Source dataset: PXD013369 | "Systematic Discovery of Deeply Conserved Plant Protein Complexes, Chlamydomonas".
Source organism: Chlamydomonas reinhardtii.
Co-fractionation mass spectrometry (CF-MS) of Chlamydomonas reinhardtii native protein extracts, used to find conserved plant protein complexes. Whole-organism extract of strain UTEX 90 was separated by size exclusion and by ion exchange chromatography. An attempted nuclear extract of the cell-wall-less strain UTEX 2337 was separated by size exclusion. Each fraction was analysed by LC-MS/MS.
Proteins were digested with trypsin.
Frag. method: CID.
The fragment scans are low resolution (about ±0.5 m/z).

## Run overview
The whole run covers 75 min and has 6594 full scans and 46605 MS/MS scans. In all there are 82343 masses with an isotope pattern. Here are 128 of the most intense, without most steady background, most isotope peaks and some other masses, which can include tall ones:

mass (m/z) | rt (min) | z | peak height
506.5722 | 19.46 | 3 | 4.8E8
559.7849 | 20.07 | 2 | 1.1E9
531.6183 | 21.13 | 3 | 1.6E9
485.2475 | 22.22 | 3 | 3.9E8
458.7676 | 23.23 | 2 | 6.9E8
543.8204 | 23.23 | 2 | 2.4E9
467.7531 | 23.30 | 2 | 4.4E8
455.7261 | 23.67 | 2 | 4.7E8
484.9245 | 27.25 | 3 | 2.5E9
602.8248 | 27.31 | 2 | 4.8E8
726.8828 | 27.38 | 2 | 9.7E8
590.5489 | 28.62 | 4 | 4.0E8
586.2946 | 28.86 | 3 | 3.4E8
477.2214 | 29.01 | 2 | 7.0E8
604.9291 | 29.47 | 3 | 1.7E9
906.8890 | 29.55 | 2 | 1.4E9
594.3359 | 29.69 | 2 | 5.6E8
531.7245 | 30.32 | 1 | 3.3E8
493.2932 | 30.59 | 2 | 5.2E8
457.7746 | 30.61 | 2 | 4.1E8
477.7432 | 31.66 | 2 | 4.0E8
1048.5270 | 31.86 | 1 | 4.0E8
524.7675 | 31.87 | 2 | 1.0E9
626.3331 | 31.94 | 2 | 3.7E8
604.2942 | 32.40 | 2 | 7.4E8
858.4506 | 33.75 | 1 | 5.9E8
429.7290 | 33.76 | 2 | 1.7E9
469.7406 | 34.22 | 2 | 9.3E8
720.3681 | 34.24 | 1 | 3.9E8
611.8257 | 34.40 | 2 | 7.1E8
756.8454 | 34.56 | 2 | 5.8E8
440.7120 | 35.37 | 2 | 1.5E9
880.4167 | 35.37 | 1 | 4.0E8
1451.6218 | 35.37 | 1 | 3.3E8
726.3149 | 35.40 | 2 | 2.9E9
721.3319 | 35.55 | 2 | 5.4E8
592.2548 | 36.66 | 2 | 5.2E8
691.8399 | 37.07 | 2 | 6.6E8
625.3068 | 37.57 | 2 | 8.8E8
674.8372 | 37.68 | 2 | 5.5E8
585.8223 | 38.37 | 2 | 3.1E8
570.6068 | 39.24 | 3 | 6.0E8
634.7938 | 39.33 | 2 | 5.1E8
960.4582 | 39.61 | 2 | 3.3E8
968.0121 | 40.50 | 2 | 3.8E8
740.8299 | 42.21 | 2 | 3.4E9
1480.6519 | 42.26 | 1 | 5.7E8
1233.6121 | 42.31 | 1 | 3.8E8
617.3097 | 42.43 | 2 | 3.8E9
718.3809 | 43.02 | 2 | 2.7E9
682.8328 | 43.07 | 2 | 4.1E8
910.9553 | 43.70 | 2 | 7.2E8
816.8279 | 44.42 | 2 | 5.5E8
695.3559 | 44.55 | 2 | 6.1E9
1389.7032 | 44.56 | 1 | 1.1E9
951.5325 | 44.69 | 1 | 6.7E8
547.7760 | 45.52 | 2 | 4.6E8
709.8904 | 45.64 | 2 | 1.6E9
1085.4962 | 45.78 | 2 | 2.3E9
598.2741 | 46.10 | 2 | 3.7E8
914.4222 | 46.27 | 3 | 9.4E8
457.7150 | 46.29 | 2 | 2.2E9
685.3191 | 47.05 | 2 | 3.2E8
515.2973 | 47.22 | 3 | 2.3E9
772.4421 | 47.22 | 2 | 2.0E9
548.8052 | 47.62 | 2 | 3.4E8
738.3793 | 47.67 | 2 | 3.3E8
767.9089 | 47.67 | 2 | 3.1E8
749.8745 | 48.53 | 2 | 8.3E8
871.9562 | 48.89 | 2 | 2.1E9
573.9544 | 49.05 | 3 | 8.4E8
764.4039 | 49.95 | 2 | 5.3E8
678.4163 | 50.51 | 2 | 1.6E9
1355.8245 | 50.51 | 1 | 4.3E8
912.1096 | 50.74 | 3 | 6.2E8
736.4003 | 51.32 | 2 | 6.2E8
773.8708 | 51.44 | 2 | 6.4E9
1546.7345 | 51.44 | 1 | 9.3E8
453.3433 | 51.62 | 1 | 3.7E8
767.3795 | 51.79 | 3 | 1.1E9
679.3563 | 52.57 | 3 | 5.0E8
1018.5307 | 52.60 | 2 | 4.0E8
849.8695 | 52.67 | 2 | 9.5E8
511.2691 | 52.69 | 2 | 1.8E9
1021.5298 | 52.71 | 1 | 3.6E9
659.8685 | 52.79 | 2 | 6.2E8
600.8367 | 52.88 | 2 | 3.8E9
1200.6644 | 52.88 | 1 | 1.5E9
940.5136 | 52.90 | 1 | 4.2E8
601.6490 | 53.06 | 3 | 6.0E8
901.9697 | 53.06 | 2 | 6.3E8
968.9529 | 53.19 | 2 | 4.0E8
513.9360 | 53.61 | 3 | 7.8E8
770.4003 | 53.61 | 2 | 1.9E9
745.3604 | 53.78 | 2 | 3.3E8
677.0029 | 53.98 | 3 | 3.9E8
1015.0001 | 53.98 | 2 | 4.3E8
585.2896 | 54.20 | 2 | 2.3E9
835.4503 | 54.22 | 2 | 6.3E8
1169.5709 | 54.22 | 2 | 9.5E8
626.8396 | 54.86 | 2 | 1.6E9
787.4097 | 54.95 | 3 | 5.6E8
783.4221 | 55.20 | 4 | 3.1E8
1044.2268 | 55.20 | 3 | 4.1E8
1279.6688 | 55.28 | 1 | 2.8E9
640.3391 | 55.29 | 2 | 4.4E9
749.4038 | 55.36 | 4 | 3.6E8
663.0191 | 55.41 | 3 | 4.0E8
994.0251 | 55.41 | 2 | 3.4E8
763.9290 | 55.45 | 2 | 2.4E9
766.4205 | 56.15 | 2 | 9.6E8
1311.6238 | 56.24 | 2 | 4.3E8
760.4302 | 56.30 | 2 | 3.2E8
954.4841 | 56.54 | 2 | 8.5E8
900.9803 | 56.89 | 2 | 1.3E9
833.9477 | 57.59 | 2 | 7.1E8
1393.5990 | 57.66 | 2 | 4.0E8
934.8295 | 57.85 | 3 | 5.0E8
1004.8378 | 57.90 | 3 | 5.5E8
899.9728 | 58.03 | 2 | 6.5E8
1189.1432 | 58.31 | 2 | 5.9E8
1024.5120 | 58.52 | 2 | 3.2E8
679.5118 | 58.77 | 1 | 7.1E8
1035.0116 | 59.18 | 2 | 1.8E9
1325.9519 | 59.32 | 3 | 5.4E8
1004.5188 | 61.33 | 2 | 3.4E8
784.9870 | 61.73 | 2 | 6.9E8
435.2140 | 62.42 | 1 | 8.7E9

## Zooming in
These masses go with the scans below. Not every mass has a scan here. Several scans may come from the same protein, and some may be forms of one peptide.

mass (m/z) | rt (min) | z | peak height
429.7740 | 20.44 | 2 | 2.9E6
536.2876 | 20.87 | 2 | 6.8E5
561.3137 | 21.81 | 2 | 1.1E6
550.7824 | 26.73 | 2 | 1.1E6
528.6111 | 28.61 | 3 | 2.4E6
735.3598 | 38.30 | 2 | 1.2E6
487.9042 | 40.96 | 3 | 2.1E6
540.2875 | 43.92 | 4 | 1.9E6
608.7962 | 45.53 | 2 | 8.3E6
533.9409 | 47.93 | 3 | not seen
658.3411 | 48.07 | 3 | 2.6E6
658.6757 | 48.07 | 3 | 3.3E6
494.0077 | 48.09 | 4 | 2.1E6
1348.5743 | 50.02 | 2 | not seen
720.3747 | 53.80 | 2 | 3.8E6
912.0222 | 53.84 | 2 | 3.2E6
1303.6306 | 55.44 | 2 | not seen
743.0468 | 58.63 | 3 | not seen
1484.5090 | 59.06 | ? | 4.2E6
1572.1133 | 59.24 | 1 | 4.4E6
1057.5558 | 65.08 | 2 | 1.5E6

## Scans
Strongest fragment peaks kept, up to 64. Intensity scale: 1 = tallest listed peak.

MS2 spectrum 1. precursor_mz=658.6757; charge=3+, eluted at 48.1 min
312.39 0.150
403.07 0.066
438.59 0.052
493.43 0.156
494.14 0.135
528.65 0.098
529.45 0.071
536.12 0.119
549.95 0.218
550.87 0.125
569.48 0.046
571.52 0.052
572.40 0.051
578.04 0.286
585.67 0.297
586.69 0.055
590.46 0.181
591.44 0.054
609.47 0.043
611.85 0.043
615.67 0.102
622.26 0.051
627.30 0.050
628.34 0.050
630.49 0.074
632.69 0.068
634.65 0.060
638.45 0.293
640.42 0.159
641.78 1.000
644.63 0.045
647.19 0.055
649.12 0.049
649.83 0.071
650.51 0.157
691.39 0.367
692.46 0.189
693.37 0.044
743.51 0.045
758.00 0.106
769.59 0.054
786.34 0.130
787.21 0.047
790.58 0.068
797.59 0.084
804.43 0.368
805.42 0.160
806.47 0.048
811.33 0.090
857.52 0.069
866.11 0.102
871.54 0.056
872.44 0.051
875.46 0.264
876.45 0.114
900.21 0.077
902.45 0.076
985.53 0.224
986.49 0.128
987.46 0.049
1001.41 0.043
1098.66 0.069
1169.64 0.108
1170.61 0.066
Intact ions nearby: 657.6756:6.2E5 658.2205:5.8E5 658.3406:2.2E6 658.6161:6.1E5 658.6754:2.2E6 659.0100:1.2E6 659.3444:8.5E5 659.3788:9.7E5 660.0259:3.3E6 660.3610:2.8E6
Peak annotations:
- 641.78: b11^2
- 804.43: y6
- 691.39: y5
- 585.67: b10^2
- 578.04: y14^3
- 875.46: y7
- 985.53: b8
- 549.95: b9^2
- 805.42: y6+i
- 493.43: b8^2
- 786.34: y6-H2O
- 986.49: b8+i
- 876.45: y7+i
- 1169.64: b10
- 866.11: y14^2
- 900.21: b15^2
- 1098.66: b9
- 1170.61: b10+i
- 871.54: b7
- 787.21: y6-H2O+i
- 609.47: b5
Proposed sequence: IEIRPMMNIALTYDHR picked at isotope +1
Probability: 0.99
Protein: dihydrolipoyllysine-residue succinyltransferase (CHLRE_07g343700v5, A8ITS8)

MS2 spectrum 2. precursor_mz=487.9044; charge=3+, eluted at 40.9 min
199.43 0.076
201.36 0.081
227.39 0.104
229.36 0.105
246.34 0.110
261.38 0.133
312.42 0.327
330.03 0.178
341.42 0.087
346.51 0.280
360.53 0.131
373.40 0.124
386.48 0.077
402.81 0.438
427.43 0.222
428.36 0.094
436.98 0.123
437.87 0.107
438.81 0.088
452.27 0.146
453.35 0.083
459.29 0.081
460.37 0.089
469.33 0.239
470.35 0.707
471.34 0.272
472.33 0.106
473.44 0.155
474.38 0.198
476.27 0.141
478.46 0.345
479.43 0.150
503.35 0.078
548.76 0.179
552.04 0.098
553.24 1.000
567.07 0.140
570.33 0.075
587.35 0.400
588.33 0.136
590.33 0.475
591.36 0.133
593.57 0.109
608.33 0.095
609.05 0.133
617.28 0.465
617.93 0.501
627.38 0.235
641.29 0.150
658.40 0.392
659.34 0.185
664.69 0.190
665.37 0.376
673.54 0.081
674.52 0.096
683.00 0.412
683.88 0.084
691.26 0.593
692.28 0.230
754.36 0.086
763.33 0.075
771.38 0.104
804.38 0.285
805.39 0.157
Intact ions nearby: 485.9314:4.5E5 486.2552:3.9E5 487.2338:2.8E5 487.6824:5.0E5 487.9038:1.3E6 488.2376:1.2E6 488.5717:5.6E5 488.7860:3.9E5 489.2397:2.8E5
Peak annotations:
- 691.26: y5
- 590.33: y4
- 617.28: y10^2
- 402.81: y6^2
- 683.00: y11^2
- 587.35: b5
- 658.40: b6
- 312.42: y2
- 804.38: y6
- 692.28: y5+i
- 427.43: y3
- 474.38: b4
- 659.34: b6+i
- 330.03: b6^2
- 805.39: y6+i
- 588.33: b5+i
- 591.36: y4+i
- 436.98: b8^2
- 771.38: b7
- 552.04: y9^2
- 386.48: b7^2
- 570.33: b5-NH3
Proposed sequence: PMMNIALTYDHR
Probability: 0.99
Protein: dihydrolipoyllysine-residue succinyltransferase (CHLRE_07g343700v5, A8ITS8)

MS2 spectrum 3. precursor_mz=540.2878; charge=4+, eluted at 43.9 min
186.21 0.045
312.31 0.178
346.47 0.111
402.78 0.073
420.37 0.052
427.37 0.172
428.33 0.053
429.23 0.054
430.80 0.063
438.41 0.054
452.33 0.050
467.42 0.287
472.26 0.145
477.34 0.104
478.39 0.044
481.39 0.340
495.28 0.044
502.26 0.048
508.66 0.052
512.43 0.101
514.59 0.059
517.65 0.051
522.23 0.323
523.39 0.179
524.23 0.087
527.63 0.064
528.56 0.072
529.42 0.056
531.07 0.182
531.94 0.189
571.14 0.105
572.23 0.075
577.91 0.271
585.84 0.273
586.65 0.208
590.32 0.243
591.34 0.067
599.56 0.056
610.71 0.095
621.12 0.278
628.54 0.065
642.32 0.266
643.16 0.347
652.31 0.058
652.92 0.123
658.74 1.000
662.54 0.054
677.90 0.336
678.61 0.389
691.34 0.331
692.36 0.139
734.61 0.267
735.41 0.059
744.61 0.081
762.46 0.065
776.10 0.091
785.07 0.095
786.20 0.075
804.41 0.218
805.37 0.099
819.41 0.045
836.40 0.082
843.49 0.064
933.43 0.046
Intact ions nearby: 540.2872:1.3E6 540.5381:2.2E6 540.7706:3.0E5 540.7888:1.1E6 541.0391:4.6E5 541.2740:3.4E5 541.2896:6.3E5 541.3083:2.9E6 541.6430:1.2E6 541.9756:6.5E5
Compared with scan 2, the neutral mass is about 696.43 Da heavier. The peaks in common include scan 2's y2, y3, y4, y5, y6 and y6^2. Shifted by that mass, divided by the ion's charge: scan 2's b6^2 to 677.90 (b12^2 here), b7^2 to 734.61 (b13^2 here), b8^2 to 785.07 (b14^2 here).
Peak annotations:
- 658.74: y16^3
- 677.90: b12^2
- 691.34: y5
- 585.84: b10^2
- 734.61: b13^2
- 642.32: b11^2
- 590.32: y4
- 804.41: y6
- 312.31: y2
- 427.37: y3
- 692.36: y5+i
- 346.47: y5^2
- 805.37: y6+i
- 785.07: b14^2
- 776.10: b14-H2O^2
- 402.78: y6^2
- 591.34: y4+i
- 438.41: y7^2
- 186.21: b2
Proposed sequence: GKIEIRPMMNIALTYDHR
Probability: 0.99
Protein: dihydrolipoyllysine-residue succinyltransferase (CHLRE_07g343700v5, A8ITS8)

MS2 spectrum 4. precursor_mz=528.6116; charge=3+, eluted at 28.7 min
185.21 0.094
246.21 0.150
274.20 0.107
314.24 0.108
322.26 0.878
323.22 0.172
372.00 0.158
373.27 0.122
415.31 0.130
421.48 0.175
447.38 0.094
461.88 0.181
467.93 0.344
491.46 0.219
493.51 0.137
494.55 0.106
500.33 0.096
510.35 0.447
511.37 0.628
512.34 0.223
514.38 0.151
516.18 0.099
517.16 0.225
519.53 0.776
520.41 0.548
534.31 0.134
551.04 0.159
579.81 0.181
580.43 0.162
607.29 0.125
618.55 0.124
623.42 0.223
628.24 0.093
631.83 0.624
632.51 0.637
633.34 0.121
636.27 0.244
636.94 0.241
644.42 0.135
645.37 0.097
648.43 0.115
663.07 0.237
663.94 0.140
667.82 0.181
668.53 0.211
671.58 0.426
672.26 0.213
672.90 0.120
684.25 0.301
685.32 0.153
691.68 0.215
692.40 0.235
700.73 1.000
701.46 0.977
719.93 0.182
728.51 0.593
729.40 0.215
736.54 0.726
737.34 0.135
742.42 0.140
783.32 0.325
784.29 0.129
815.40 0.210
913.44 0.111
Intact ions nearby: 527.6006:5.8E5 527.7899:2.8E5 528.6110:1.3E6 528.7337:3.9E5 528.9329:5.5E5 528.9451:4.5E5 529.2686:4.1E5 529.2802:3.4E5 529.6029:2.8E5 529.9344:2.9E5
Peak annotations:
- 322.26: y2
- 631.83: b12^2
- 728.51: y13^2
- 671.58: y12^2 or y5
- 551.04: y10^2
- 742.42: y6
- 534.31: y4
- 415.31: y7^2
- 607.29: y11^2
- 913.44: b9
Proposed sequence: KLEIAAESAHPDFR
Probability: 0.99
Protein: Dynein alpha chain, flagellar outer arm (ODA11, Q39610)

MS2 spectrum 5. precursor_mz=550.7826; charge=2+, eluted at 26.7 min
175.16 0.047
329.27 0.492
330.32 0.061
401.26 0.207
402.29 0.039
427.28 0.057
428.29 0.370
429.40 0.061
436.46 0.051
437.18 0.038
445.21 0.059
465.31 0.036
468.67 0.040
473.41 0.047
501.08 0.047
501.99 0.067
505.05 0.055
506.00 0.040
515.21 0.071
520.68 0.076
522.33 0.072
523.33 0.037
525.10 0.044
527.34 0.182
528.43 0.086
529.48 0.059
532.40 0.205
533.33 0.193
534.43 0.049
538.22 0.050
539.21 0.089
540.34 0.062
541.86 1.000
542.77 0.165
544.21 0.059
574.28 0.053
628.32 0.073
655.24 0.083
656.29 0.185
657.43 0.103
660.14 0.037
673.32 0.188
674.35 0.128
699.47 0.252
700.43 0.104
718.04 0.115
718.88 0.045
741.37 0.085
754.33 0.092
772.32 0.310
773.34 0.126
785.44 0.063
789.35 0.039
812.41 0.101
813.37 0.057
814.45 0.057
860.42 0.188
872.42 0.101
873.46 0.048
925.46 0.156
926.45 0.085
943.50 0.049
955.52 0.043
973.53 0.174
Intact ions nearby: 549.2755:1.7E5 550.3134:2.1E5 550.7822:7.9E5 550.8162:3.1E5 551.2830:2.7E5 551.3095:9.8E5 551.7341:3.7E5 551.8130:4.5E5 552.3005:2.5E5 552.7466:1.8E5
Peak annotations:
- 541.86: precursor-H2O^2
- 329.27: y3
- 428.29: y4
- 772.32: b7
- 673.32: b6
- 656.29: y6
- 527.34: y5
- 773.34: b7+i
- 657.43: y6+i
- 872.42: y8
- 754.33: b7-H2O
- 528.43: y5+i
- 655.24: b6-H2O
- 785.44: y7
- 429.40: y4+i
- 445.21: b4
- 427.28: b4-H2O
- 574.28: b5
- 873.46: y8+i
- 175.16: y1
Proposed sequence: LDSEEVVPGR
Probability: 0.99
Protein: Dynein alpha chain, flagellar outer arm (ODA11, Q39610)

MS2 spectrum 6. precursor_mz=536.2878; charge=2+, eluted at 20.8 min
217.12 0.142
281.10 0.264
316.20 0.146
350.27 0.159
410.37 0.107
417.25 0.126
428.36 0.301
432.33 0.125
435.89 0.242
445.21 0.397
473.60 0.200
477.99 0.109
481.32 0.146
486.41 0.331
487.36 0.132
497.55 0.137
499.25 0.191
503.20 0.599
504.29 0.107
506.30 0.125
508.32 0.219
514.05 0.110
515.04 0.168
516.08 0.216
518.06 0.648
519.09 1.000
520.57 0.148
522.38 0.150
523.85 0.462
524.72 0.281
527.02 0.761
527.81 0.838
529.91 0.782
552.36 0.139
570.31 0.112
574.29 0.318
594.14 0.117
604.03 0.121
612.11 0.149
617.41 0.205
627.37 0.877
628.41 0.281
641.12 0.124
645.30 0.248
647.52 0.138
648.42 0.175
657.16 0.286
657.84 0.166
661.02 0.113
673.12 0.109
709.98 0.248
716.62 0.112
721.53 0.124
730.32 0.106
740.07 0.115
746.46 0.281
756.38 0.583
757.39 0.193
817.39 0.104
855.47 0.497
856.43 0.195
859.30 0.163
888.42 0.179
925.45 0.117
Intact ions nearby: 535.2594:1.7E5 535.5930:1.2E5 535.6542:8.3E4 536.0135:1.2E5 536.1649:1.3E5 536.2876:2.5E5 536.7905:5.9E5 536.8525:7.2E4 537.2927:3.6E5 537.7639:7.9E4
Peak annotations:
- 627.37: y6
- 527.02: precursor-H2O^2
- 756.38: y7
- 855.47: y8
- 445.21: b4
- 428.36: y8^2
- 628.41: y6+i
- 856.43: y8+i
- 757.39: y7+i
- 316.20: b3
- 217.12: b2
- 417.25: y4
- 925.45: b9
Proposed sequence: TDVEPIQAAK
Probability: 0.99
Protein: Dynein alpha chain, flagellar outer arm (ODA11, Q39610)

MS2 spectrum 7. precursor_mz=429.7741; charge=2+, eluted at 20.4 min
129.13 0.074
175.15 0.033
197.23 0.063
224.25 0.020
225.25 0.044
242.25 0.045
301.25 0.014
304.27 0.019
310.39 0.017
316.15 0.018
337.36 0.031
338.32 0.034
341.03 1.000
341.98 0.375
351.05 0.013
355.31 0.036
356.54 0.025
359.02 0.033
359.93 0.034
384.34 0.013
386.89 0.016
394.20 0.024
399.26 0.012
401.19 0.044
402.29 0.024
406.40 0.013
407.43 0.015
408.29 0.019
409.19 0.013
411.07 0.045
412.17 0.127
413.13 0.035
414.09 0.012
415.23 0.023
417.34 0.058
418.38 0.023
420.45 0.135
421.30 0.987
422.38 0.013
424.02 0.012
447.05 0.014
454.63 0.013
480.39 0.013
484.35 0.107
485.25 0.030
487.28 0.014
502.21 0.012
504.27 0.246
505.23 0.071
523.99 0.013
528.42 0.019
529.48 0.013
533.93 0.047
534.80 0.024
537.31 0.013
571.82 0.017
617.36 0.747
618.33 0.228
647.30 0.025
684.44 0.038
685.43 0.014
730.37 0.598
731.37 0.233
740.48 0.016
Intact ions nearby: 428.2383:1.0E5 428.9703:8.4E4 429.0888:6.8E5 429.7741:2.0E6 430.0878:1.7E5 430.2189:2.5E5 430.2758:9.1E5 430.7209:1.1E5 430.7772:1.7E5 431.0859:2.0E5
Peak annotations:
- 617.36: y5
- 730.37: y6
- 504.27: y4
- 731.37: y6+i
- 618.33: y5+i
- 420.45: precursor-H2O^2
- 505.23: y4+i
- 417.34: y3
- 242.25: b2
- 225.25: b2-NH3
- 684.44: b6
- 355.31: b3
- 338.32: b3-NH3
- 175.15: y1
- 337.36: b3-H2O
- 418.38: y3+i
- 224.25: b2-H2O
- 685.43: b6+i
Proposed sequence: KLLSIER
Probability: 0.90

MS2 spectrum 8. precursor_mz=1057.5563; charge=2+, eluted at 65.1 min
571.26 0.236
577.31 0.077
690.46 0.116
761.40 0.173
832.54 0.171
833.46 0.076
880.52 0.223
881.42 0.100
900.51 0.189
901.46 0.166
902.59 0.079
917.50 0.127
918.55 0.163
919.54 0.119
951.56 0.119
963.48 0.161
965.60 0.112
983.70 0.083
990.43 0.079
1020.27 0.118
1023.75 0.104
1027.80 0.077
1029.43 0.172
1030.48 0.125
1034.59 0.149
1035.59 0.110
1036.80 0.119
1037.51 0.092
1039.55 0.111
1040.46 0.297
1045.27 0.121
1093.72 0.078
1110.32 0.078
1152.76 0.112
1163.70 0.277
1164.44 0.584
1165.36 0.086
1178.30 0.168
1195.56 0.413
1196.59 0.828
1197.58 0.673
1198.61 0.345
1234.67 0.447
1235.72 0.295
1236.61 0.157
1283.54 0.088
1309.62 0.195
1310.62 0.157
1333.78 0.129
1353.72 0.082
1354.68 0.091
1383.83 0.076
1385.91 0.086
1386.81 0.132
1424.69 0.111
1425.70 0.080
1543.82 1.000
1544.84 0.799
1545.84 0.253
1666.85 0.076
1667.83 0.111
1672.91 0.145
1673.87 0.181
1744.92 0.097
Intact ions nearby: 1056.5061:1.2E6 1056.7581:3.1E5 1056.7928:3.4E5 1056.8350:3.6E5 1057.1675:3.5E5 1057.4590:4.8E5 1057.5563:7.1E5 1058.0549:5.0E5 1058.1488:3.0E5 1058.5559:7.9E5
Peak annotations:
- 1543.82: y15
- 1544.84: y15+i
- 1234.67: y12
- 1235.72: y12+i
- 1163.70: y11
- 571.26: b6
- 880.52: b9
- 1673.87: y16+i
- 761.40: y7
- 832.54: y8
- 963.48: y9
- 1034.59: y10
- 1672.91: y16
- 1333.78: y13
- 951.56: b10
- 690.46: y6
- 1424.69: b15
- 1035.59: y10+i
- 881.42: b9+i
- 1353.72: b14
- 1425.70: b15+i
- 577.31: y5
- 1666.85: b17
- 833.46: y8+i
Proposed sequence: DLAAAEPLVAEAMAALETVTK
Probability: 0.99
Protein: Dynein alpha chain, flagellar outer arm (ODA11, Q39610)

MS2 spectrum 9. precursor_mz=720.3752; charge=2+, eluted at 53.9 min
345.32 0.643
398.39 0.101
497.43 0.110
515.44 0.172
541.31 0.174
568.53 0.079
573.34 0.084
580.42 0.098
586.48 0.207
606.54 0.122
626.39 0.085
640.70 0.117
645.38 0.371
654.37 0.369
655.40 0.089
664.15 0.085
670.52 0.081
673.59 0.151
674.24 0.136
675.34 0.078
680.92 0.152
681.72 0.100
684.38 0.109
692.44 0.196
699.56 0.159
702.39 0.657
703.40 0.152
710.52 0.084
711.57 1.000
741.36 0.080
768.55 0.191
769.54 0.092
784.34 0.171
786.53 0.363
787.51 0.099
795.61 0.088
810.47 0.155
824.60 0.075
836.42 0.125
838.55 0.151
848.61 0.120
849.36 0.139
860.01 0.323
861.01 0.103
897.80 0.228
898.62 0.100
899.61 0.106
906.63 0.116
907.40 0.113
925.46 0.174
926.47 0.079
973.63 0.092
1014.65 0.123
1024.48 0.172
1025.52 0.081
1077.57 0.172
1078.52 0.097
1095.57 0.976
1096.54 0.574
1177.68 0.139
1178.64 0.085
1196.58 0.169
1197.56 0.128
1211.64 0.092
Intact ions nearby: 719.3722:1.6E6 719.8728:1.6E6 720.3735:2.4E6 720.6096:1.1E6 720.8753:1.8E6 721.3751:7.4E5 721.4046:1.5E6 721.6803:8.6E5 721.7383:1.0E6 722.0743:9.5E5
Peak annotations:
- 711.57: precursor-H2O^2
- 1095.57: b10
- 345.32: y3
- 1096.54: b10+i
- 654.37: b5
- 786.53: y8
- 586.48: y6
- 768.55: y8-H2O
- 925.46: b8
- 541.31: b4
- 515.44: y5
- 1024.48: b9
- 1077.57: b10-H2O
- 1196.58: b11
- 699.56: y7
- 1177.68: y11
- 1197.56: b11+i
- 836.42: b7-H2O
- 1014.65: y10
- 497.43: y5-H2O
- 899.61: y9
- 398.39: a3 or y4-H2O
- 787.51: y8+i
- 1078.52: b10-H2O+i
- 655.40: b5+i
- 626.39: a5
- 1025.52: b9+i
- 741.36: b6
- 568.53: y6-H2O
- 926.47: b8+i
Proposed sequence: DFYDISIAVATPK
Probability: 0.99
Protein: dihydrolipoyllysine-residue succinyltransferase (CHLRE_07g343700v5, A8ITS8)

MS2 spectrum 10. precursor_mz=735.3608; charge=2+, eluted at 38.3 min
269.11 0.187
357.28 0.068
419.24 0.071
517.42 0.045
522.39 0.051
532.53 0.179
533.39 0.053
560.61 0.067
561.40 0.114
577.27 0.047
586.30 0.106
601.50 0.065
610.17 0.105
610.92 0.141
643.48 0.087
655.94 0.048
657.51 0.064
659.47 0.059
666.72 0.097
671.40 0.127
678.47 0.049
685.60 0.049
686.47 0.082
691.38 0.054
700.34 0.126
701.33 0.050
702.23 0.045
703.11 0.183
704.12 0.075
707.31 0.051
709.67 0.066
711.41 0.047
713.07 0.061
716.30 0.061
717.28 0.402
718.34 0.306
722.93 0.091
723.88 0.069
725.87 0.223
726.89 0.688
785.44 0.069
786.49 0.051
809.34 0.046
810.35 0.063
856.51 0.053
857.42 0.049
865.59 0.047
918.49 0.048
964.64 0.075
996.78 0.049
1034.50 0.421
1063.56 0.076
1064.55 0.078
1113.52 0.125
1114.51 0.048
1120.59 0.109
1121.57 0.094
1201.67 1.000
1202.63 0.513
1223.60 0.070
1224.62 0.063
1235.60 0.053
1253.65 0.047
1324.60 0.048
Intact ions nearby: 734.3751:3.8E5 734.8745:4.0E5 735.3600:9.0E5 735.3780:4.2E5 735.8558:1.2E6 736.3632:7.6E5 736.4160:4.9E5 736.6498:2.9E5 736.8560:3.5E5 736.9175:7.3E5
Peak annotations:
- 1201.67: y11
- 1202.63: y11+i
- 269.11: b2
- 1113.52: b10
- 666.72: y12^2
- 686.47: y6
- 357.28: y3
- 601.50: y11^2
- 1114.51: b10+i
Proposed sequence: HMPMTEGITDPLK
Probability: 0.30
Protein: Dynein alpha chain, flagellar outer arm (ODA11, Q39610), if the peptide is right

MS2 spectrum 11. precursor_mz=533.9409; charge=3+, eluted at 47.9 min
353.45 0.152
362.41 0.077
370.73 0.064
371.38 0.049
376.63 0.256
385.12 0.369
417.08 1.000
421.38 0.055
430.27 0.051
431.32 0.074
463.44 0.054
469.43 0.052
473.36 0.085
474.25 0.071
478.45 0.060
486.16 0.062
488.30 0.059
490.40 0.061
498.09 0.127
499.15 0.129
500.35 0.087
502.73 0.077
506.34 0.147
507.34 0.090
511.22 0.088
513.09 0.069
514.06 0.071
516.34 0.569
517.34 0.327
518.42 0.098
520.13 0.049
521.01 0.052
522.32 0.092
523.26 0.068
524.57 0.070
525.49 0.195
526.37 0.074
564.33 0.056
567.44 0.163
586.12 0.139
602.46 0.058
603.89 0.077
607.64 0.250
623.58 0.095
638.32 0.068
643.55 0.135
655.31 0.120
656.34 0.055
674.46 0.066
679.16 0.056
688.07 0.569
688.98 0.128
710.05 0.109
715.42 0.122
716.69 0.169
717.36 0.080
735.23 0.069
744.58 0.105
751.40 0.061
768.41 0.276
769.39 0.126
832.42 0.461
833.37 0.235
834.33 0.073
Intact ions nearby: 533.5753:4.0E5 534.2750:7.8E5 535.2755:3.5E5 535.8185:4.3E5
Peak annotations:
- 417.08: y6^2
- 832.42: y6
- 385.12: b6^2
- 768.41: b6
- 833.37: y6+i
- 586.12: y9^2
- 643.55: y10^2
- 769.39: b6+i
- 655.31: b5
- 473.36: y7^2
- 717.36: y5-H2O
- 735.23: y5
- 638.32: b5-NH3
- 656.34: b5+i
- 430.27: b3
Proposed sequence: WKDPQLPC[Carbamidomethyl]TWLR
Probability: 0.99
Protein: Dynein alpha chain, flagellar outer arm (ODA11, Q39610)

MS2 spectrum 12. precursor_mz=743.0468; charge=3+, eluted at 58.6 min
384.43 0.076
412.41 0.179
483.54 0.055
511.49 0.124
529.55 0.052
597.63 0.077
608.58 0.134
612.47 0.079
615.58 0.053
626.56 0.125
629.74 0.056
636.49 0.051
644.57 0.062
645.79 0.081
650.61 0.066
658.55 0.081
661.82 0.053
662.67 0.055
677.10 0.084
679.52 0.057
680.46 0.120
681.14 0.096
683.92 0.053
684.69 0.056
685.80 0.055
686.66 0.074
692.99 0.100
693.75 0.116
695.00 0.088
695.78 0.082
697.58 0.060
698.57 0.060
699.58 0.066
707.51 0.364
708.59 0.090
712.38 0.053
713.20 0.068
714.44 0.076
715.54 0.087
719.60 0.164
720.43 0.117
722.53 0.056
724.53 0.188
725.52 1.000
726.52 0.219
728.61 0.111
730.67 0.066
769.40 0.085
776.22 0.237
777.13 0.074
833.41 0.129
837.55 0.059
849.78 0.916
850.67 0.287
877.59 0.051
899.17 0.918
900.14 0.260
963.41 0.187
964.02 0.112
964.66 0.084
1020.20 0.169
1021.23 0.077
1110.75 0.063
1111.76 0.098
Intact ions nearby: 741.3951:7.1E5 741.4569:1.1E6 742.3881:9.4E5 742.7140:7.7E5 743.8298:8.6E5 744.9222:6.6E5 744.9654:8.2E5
Peak annotations:
- 899.17: y15^2
- 849.78: y14^2
- 776.22: y13^2
- 719.60: y12^2
- 833.41: b15-H2O^2
- 728.61: y6
Proposed sequence: EGGWVFLDNVHLMQGWIPK picked at isotope +1
Probability: 0.55
Protein: Dynein alpha chain, flagellar outer arm (ODA11, Q39610), if the peptide is right

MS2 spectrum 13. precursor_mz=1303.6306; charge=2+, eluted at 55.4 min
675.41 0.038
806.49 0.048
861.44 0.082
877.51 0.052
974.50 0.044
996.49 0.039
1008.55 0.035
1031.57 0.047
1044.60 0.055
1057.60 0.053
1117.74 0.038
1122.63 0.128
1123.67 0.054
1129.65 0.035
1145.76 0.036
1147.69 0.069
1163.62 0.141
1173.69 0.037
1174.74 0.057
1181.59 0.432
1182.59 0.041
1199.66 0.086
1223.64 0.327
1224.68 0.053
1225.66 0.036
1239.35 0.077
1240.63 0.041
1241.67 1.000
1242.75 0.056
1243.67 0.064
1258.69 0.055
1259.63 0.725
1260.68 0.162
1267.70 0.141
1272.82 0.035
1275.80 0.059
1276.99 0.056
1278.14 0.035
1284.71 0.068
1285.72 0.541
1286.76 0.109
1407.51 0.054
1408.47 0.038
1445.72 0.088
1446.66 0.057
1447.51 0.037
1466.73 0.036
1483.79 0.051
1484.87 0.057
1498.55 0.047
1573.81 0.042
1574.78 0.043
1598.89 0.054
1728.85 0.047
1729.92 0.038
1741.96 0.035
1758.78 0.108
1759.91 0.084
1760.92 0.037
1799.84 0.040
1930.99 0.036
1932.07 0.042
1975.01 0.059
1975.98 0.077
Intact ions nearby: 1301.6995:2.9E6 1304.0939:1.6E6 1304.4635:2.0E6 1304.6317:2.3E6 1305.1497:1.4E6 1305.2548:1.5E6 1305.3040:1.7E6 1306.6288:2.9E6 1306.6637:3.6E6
Peak annotations:
- 1241.67: y10-H2O
- 1259.63: y10
- 1260.68: y10+i
- 1267.70: y21^2
- 1122.63: y9
- 1758.78: y14
- 1445.72: y11
- 1759.91: y14+i
- 1975.98: y16+i
- 1239.35: y20^2
- 1975.01: y16
- 1446.66: y11+i
- 1484.87: b13+i
- 1044.60: y17^2
- 1123.67: y9+i
- 877.51: y7
- 1483.79: b13
- 806.49: y6
- 1728.85: b15
- 1574.78: y12+i
- 1573.81: y12
- 1932.07: b17+i
- 1799.84: b16
- 1729.92: b15+i
- 675.41: y5
- 1930.99: b17
- 1466.73: b13-NH3
- 1008.55: y8
- 1741.96: y14-NH3
Proposed sequence: AGILYISEGQQWHNMAMSWINR picked at isotope +1
Probability: 0.99
Protein: Dynein alpha chain, flagellar outer arm (ODA11, Q39610)

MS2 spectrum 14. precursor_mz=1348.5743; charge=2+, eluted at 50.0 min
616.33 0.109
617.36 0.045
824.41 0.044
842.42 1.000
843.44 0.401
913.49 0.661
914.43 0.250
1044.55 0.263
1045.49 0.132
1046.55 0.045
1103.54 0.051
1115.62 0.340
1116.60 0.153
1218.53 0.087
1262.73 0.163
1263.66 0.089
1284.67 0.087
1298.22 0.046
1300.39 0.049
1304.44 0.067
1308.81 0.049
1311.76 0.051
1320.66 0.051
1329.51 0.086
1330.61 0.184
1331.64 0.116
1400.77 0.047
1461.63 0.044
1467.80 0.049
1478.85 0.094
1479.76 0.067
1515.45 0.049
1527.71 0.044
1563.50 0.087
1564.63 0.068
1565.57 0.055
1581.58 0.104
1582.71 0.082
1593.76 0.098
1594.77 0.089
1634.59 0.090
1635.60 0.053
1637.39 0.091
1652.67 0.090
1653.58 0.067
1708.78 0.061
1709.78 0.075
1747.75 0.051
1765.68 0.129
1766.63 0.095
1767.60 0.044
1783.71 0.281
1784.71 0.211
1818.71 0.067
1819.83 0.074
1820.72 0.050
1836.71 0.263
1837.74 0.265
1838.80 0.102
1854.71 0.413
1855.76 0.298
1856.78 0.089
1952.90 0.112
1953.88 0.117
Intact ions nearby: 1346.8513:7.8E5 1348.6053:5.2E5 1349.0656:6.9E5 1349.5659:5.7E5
Peak annotations:
- 842.42: y7
- 913.49: y8
- 1854.71: b18
- 843.44: y7+i
- 1115.62: y10
- 1855.76: b18+i
- 1783.71: b17
- 1044.55: y9
- 1836.71: b18-H2O
- 914.43: y8+i
- 1784.71: b17+i
- 1262.73: y11
- 1116.60: y10+i
- 1045.49: y9+i
- 1765.68: b17-H2O
- 1953.88: y17+i
- 1952.90: y17
- 616.33: y5
- 1581.58: b15
- 1593.76: y14
- 1478.85: y13
- 1652.67: b16
- 1634.59: b16-H2O
- 1263.66: y11+i
- 1594.77: y14+i
- 1218.53: b12
- 1563.50: b15-H2O
- 1329.51: b13-H2O
- 1582.71: b15+i
- 1709.78: y15+i
- 1653.58: b16+i
- 1479.76: y13+i
- 1708.78: y15
- 1103.54: b11
- 617.36: y5+i
- 1461.63: y13-NH3
- 824.41: y7-H2O
Proposed sequence: GSQVGDAEDEDDESFAMAPEALEQR
Probability: 0.90
Protein: Dynein alpha chain, flagellar outer arm (ODA11, Q39610)

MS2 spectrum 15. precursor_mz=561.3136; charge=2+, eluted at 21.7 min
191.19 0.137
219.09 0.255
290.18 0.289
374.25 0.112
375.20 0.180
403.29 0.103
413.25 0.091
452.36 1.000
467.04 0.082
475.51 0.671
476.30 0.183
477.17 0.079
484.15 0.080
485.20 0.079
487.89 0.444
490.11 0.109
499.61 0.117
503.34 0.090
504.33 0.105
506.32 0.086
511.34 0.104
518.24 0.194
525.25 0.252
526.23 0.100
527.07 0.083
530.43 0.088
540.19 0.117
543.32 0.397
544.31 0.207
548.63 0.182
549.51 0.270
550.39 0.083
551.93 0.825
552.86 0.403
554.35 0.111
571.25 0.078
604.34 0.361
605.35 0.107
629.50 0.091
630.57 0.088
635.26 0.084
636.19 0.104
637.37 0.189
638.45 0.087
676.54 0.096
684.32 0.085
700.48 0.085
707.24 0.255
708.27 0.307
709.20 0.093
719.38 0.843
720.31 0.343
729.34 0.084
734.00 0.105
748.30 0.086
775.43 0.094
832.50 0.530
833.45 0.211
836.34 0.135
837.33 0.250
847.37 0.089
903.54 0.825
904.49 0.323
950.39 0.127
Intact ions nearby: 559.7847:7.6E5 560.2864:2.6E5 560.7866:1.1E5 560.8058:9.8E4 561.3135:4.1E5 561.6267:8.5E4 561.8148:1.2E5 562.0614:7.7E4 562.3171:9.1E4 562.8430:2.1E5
Peak annotations:
- 452.36: y8^2
- 719.38: y6
- 903.54: y8
- 832.50: y7
- 487.89: y9^2
- 604.34: y5
- 720.31: y6+i
- 904.49: y8+i
- 290.18: b3
- 219.09: b2
- 833.45: y7+i
- 518.24: b5
- 375.20: a4
- 191.19: a2
- 374.25: y3
- 605.35: y5+i
- 403.29: b4
- 503.34: y4
- 847.37: b8
- 748.30: b7
Proposed sequence: FAAIDTEVKK
Probability: 0.99
Protein: Dynein alpha chain, flagellar outer arm (ODA11, Q39610)

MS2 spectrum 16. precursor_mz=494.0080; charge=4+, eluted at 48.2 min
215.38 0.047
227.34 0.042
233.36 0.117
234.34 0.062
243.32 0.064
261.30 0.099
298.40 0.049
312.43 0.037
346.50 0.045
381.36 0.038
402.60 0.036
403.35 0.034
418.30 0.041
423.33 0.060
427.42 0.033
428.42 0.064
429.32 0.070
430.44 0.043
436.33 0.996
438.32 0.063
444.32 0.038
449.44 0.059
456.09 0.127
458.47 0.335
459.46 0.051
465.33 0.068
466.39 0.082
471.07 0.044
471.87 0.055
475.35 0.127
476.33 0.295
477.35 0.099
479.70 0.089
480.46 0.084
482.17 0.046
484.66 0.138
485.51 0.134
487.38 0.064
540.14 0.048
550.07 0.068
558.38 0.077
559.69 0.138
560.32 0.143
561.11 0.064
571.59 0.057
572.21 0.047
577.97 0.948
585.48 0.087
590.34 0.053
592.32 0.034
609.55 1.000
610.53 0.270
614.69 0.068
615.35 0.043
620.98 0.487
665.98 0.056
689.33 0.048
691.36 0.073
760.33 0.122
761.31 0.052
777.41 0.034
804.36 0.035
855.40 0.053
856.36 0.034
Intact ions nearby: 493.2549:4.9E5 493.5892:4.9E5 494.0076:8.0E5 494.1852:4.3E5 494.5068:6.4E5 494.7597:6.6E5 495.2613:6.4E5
Compared with scan 3, the neutral mass is about 185.12 Da lighter. The peaks in common include that scan's y4, y5 and y6. Moved by the same mass, divided by the ion's charge: that scan's b12^2 to 585.48 (b10^2 here).
Peak annotations:
- 609.55: b5
- 436.33: b7^2
- 577.97: y14^3
- 620.98: y15^3
- 610.53: b5+i
- 585.48: b10^2
- 691.36: y5
- 590.34: y4
- 804.36: y6
Proposed sequence: IEIRPMMNIALTYDHR
Probability: 0.99
Protein: dihydrolipoyllysine-residue succinyltransferase (CHLRE_07g343700v5, A8ITS8)

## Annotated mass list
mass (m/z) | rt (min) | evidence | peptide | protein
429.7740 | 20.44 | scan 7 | KLLSIER | -
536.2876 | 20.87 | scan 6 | TDVEPIQAAK | ODA11
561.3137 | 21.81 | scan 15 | FAAIDTEVKK | ODA11
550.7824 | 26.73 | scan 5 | LDSEEVVPGR | ODA11
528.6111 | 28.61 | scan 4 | KLEIAAESAHPDFR | ODA11
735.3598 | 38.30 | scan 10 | HMPMTEGITDPLK (only a guess) | ODA11, if the peptide is right
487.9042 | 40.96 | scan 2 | PMMNIALTYDHR | dihydrolipoyllysine-residue succinyltransferase (A8ITS8)
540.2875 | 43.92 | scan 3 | GKIEIRPMMNIALTYDHR | dihydrolipoyllysine-residue succinyltransferase (A8ITS8)
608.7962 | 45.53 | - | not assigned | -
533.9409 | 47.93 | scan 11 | WKDPQLPC[Carbamidomethyl]TWLR | ODA11
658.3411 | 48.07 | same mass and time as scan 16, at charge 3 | IEIRPMMNIALTYDHR | dihydrolipoyllysine-residue succinyltransferase (A8ITS8)
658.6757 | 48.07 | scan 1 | IEIRPMMNIALTYDHR picked at isotope +1 | dihydrolipoyllysine-residue succinyltransferase (A8ITS8)
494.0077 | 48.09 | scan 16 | IEIRPMMNIALTYDHR | dihydrolipoyllysine-residue succinyltransferase (A8ITS8)
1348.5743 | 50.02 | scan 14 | GSQVGDAEDEDDESFAMAPEALEQR | ODA11
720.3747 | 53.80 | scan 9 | DFYDISIAVATPK | dihydrolipoyllysine-residue succinyltransferase (A8ITS8)
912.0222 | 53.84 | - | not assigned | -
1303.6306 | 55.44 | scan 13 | AGILYISEGQQWHNMAMSWINR picked at isotope +1 | ODA11
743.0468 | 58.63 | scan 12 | EGGWVFLDNVHLMQGWIPK picked at isotope +1 (uncertain) | ODA11, if the peptide is right
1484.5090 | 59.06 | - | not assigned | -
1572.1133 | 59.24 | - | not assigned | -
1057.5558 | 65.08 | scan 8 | DLAAAEPLVAEAMAALETVTK | ODA11

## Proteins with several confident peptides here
- Scans 1, 2, 3, 9 and 16: 4 peptides of dihydrolipoyllysine-residue succinyltransferase (CHLRE_07g343700v5, A8ITS8). These scans cover residues 310-322 and 405-422 of its 450 residues.
- Scans 4, 5, 6, 8, 11, 13, 14 and 15: 8 peptides of Dynein alpha chain, flagellar outer arm (ODA11, Q39610). These scans cover residues 1053-1062, 1392-1401, 1490-1499, 2163-2184, 2195-2206, 3041-3061, 3675-3699 and 3951-3964 of its 4499 residues. Scans 10 and 12 may belong here too.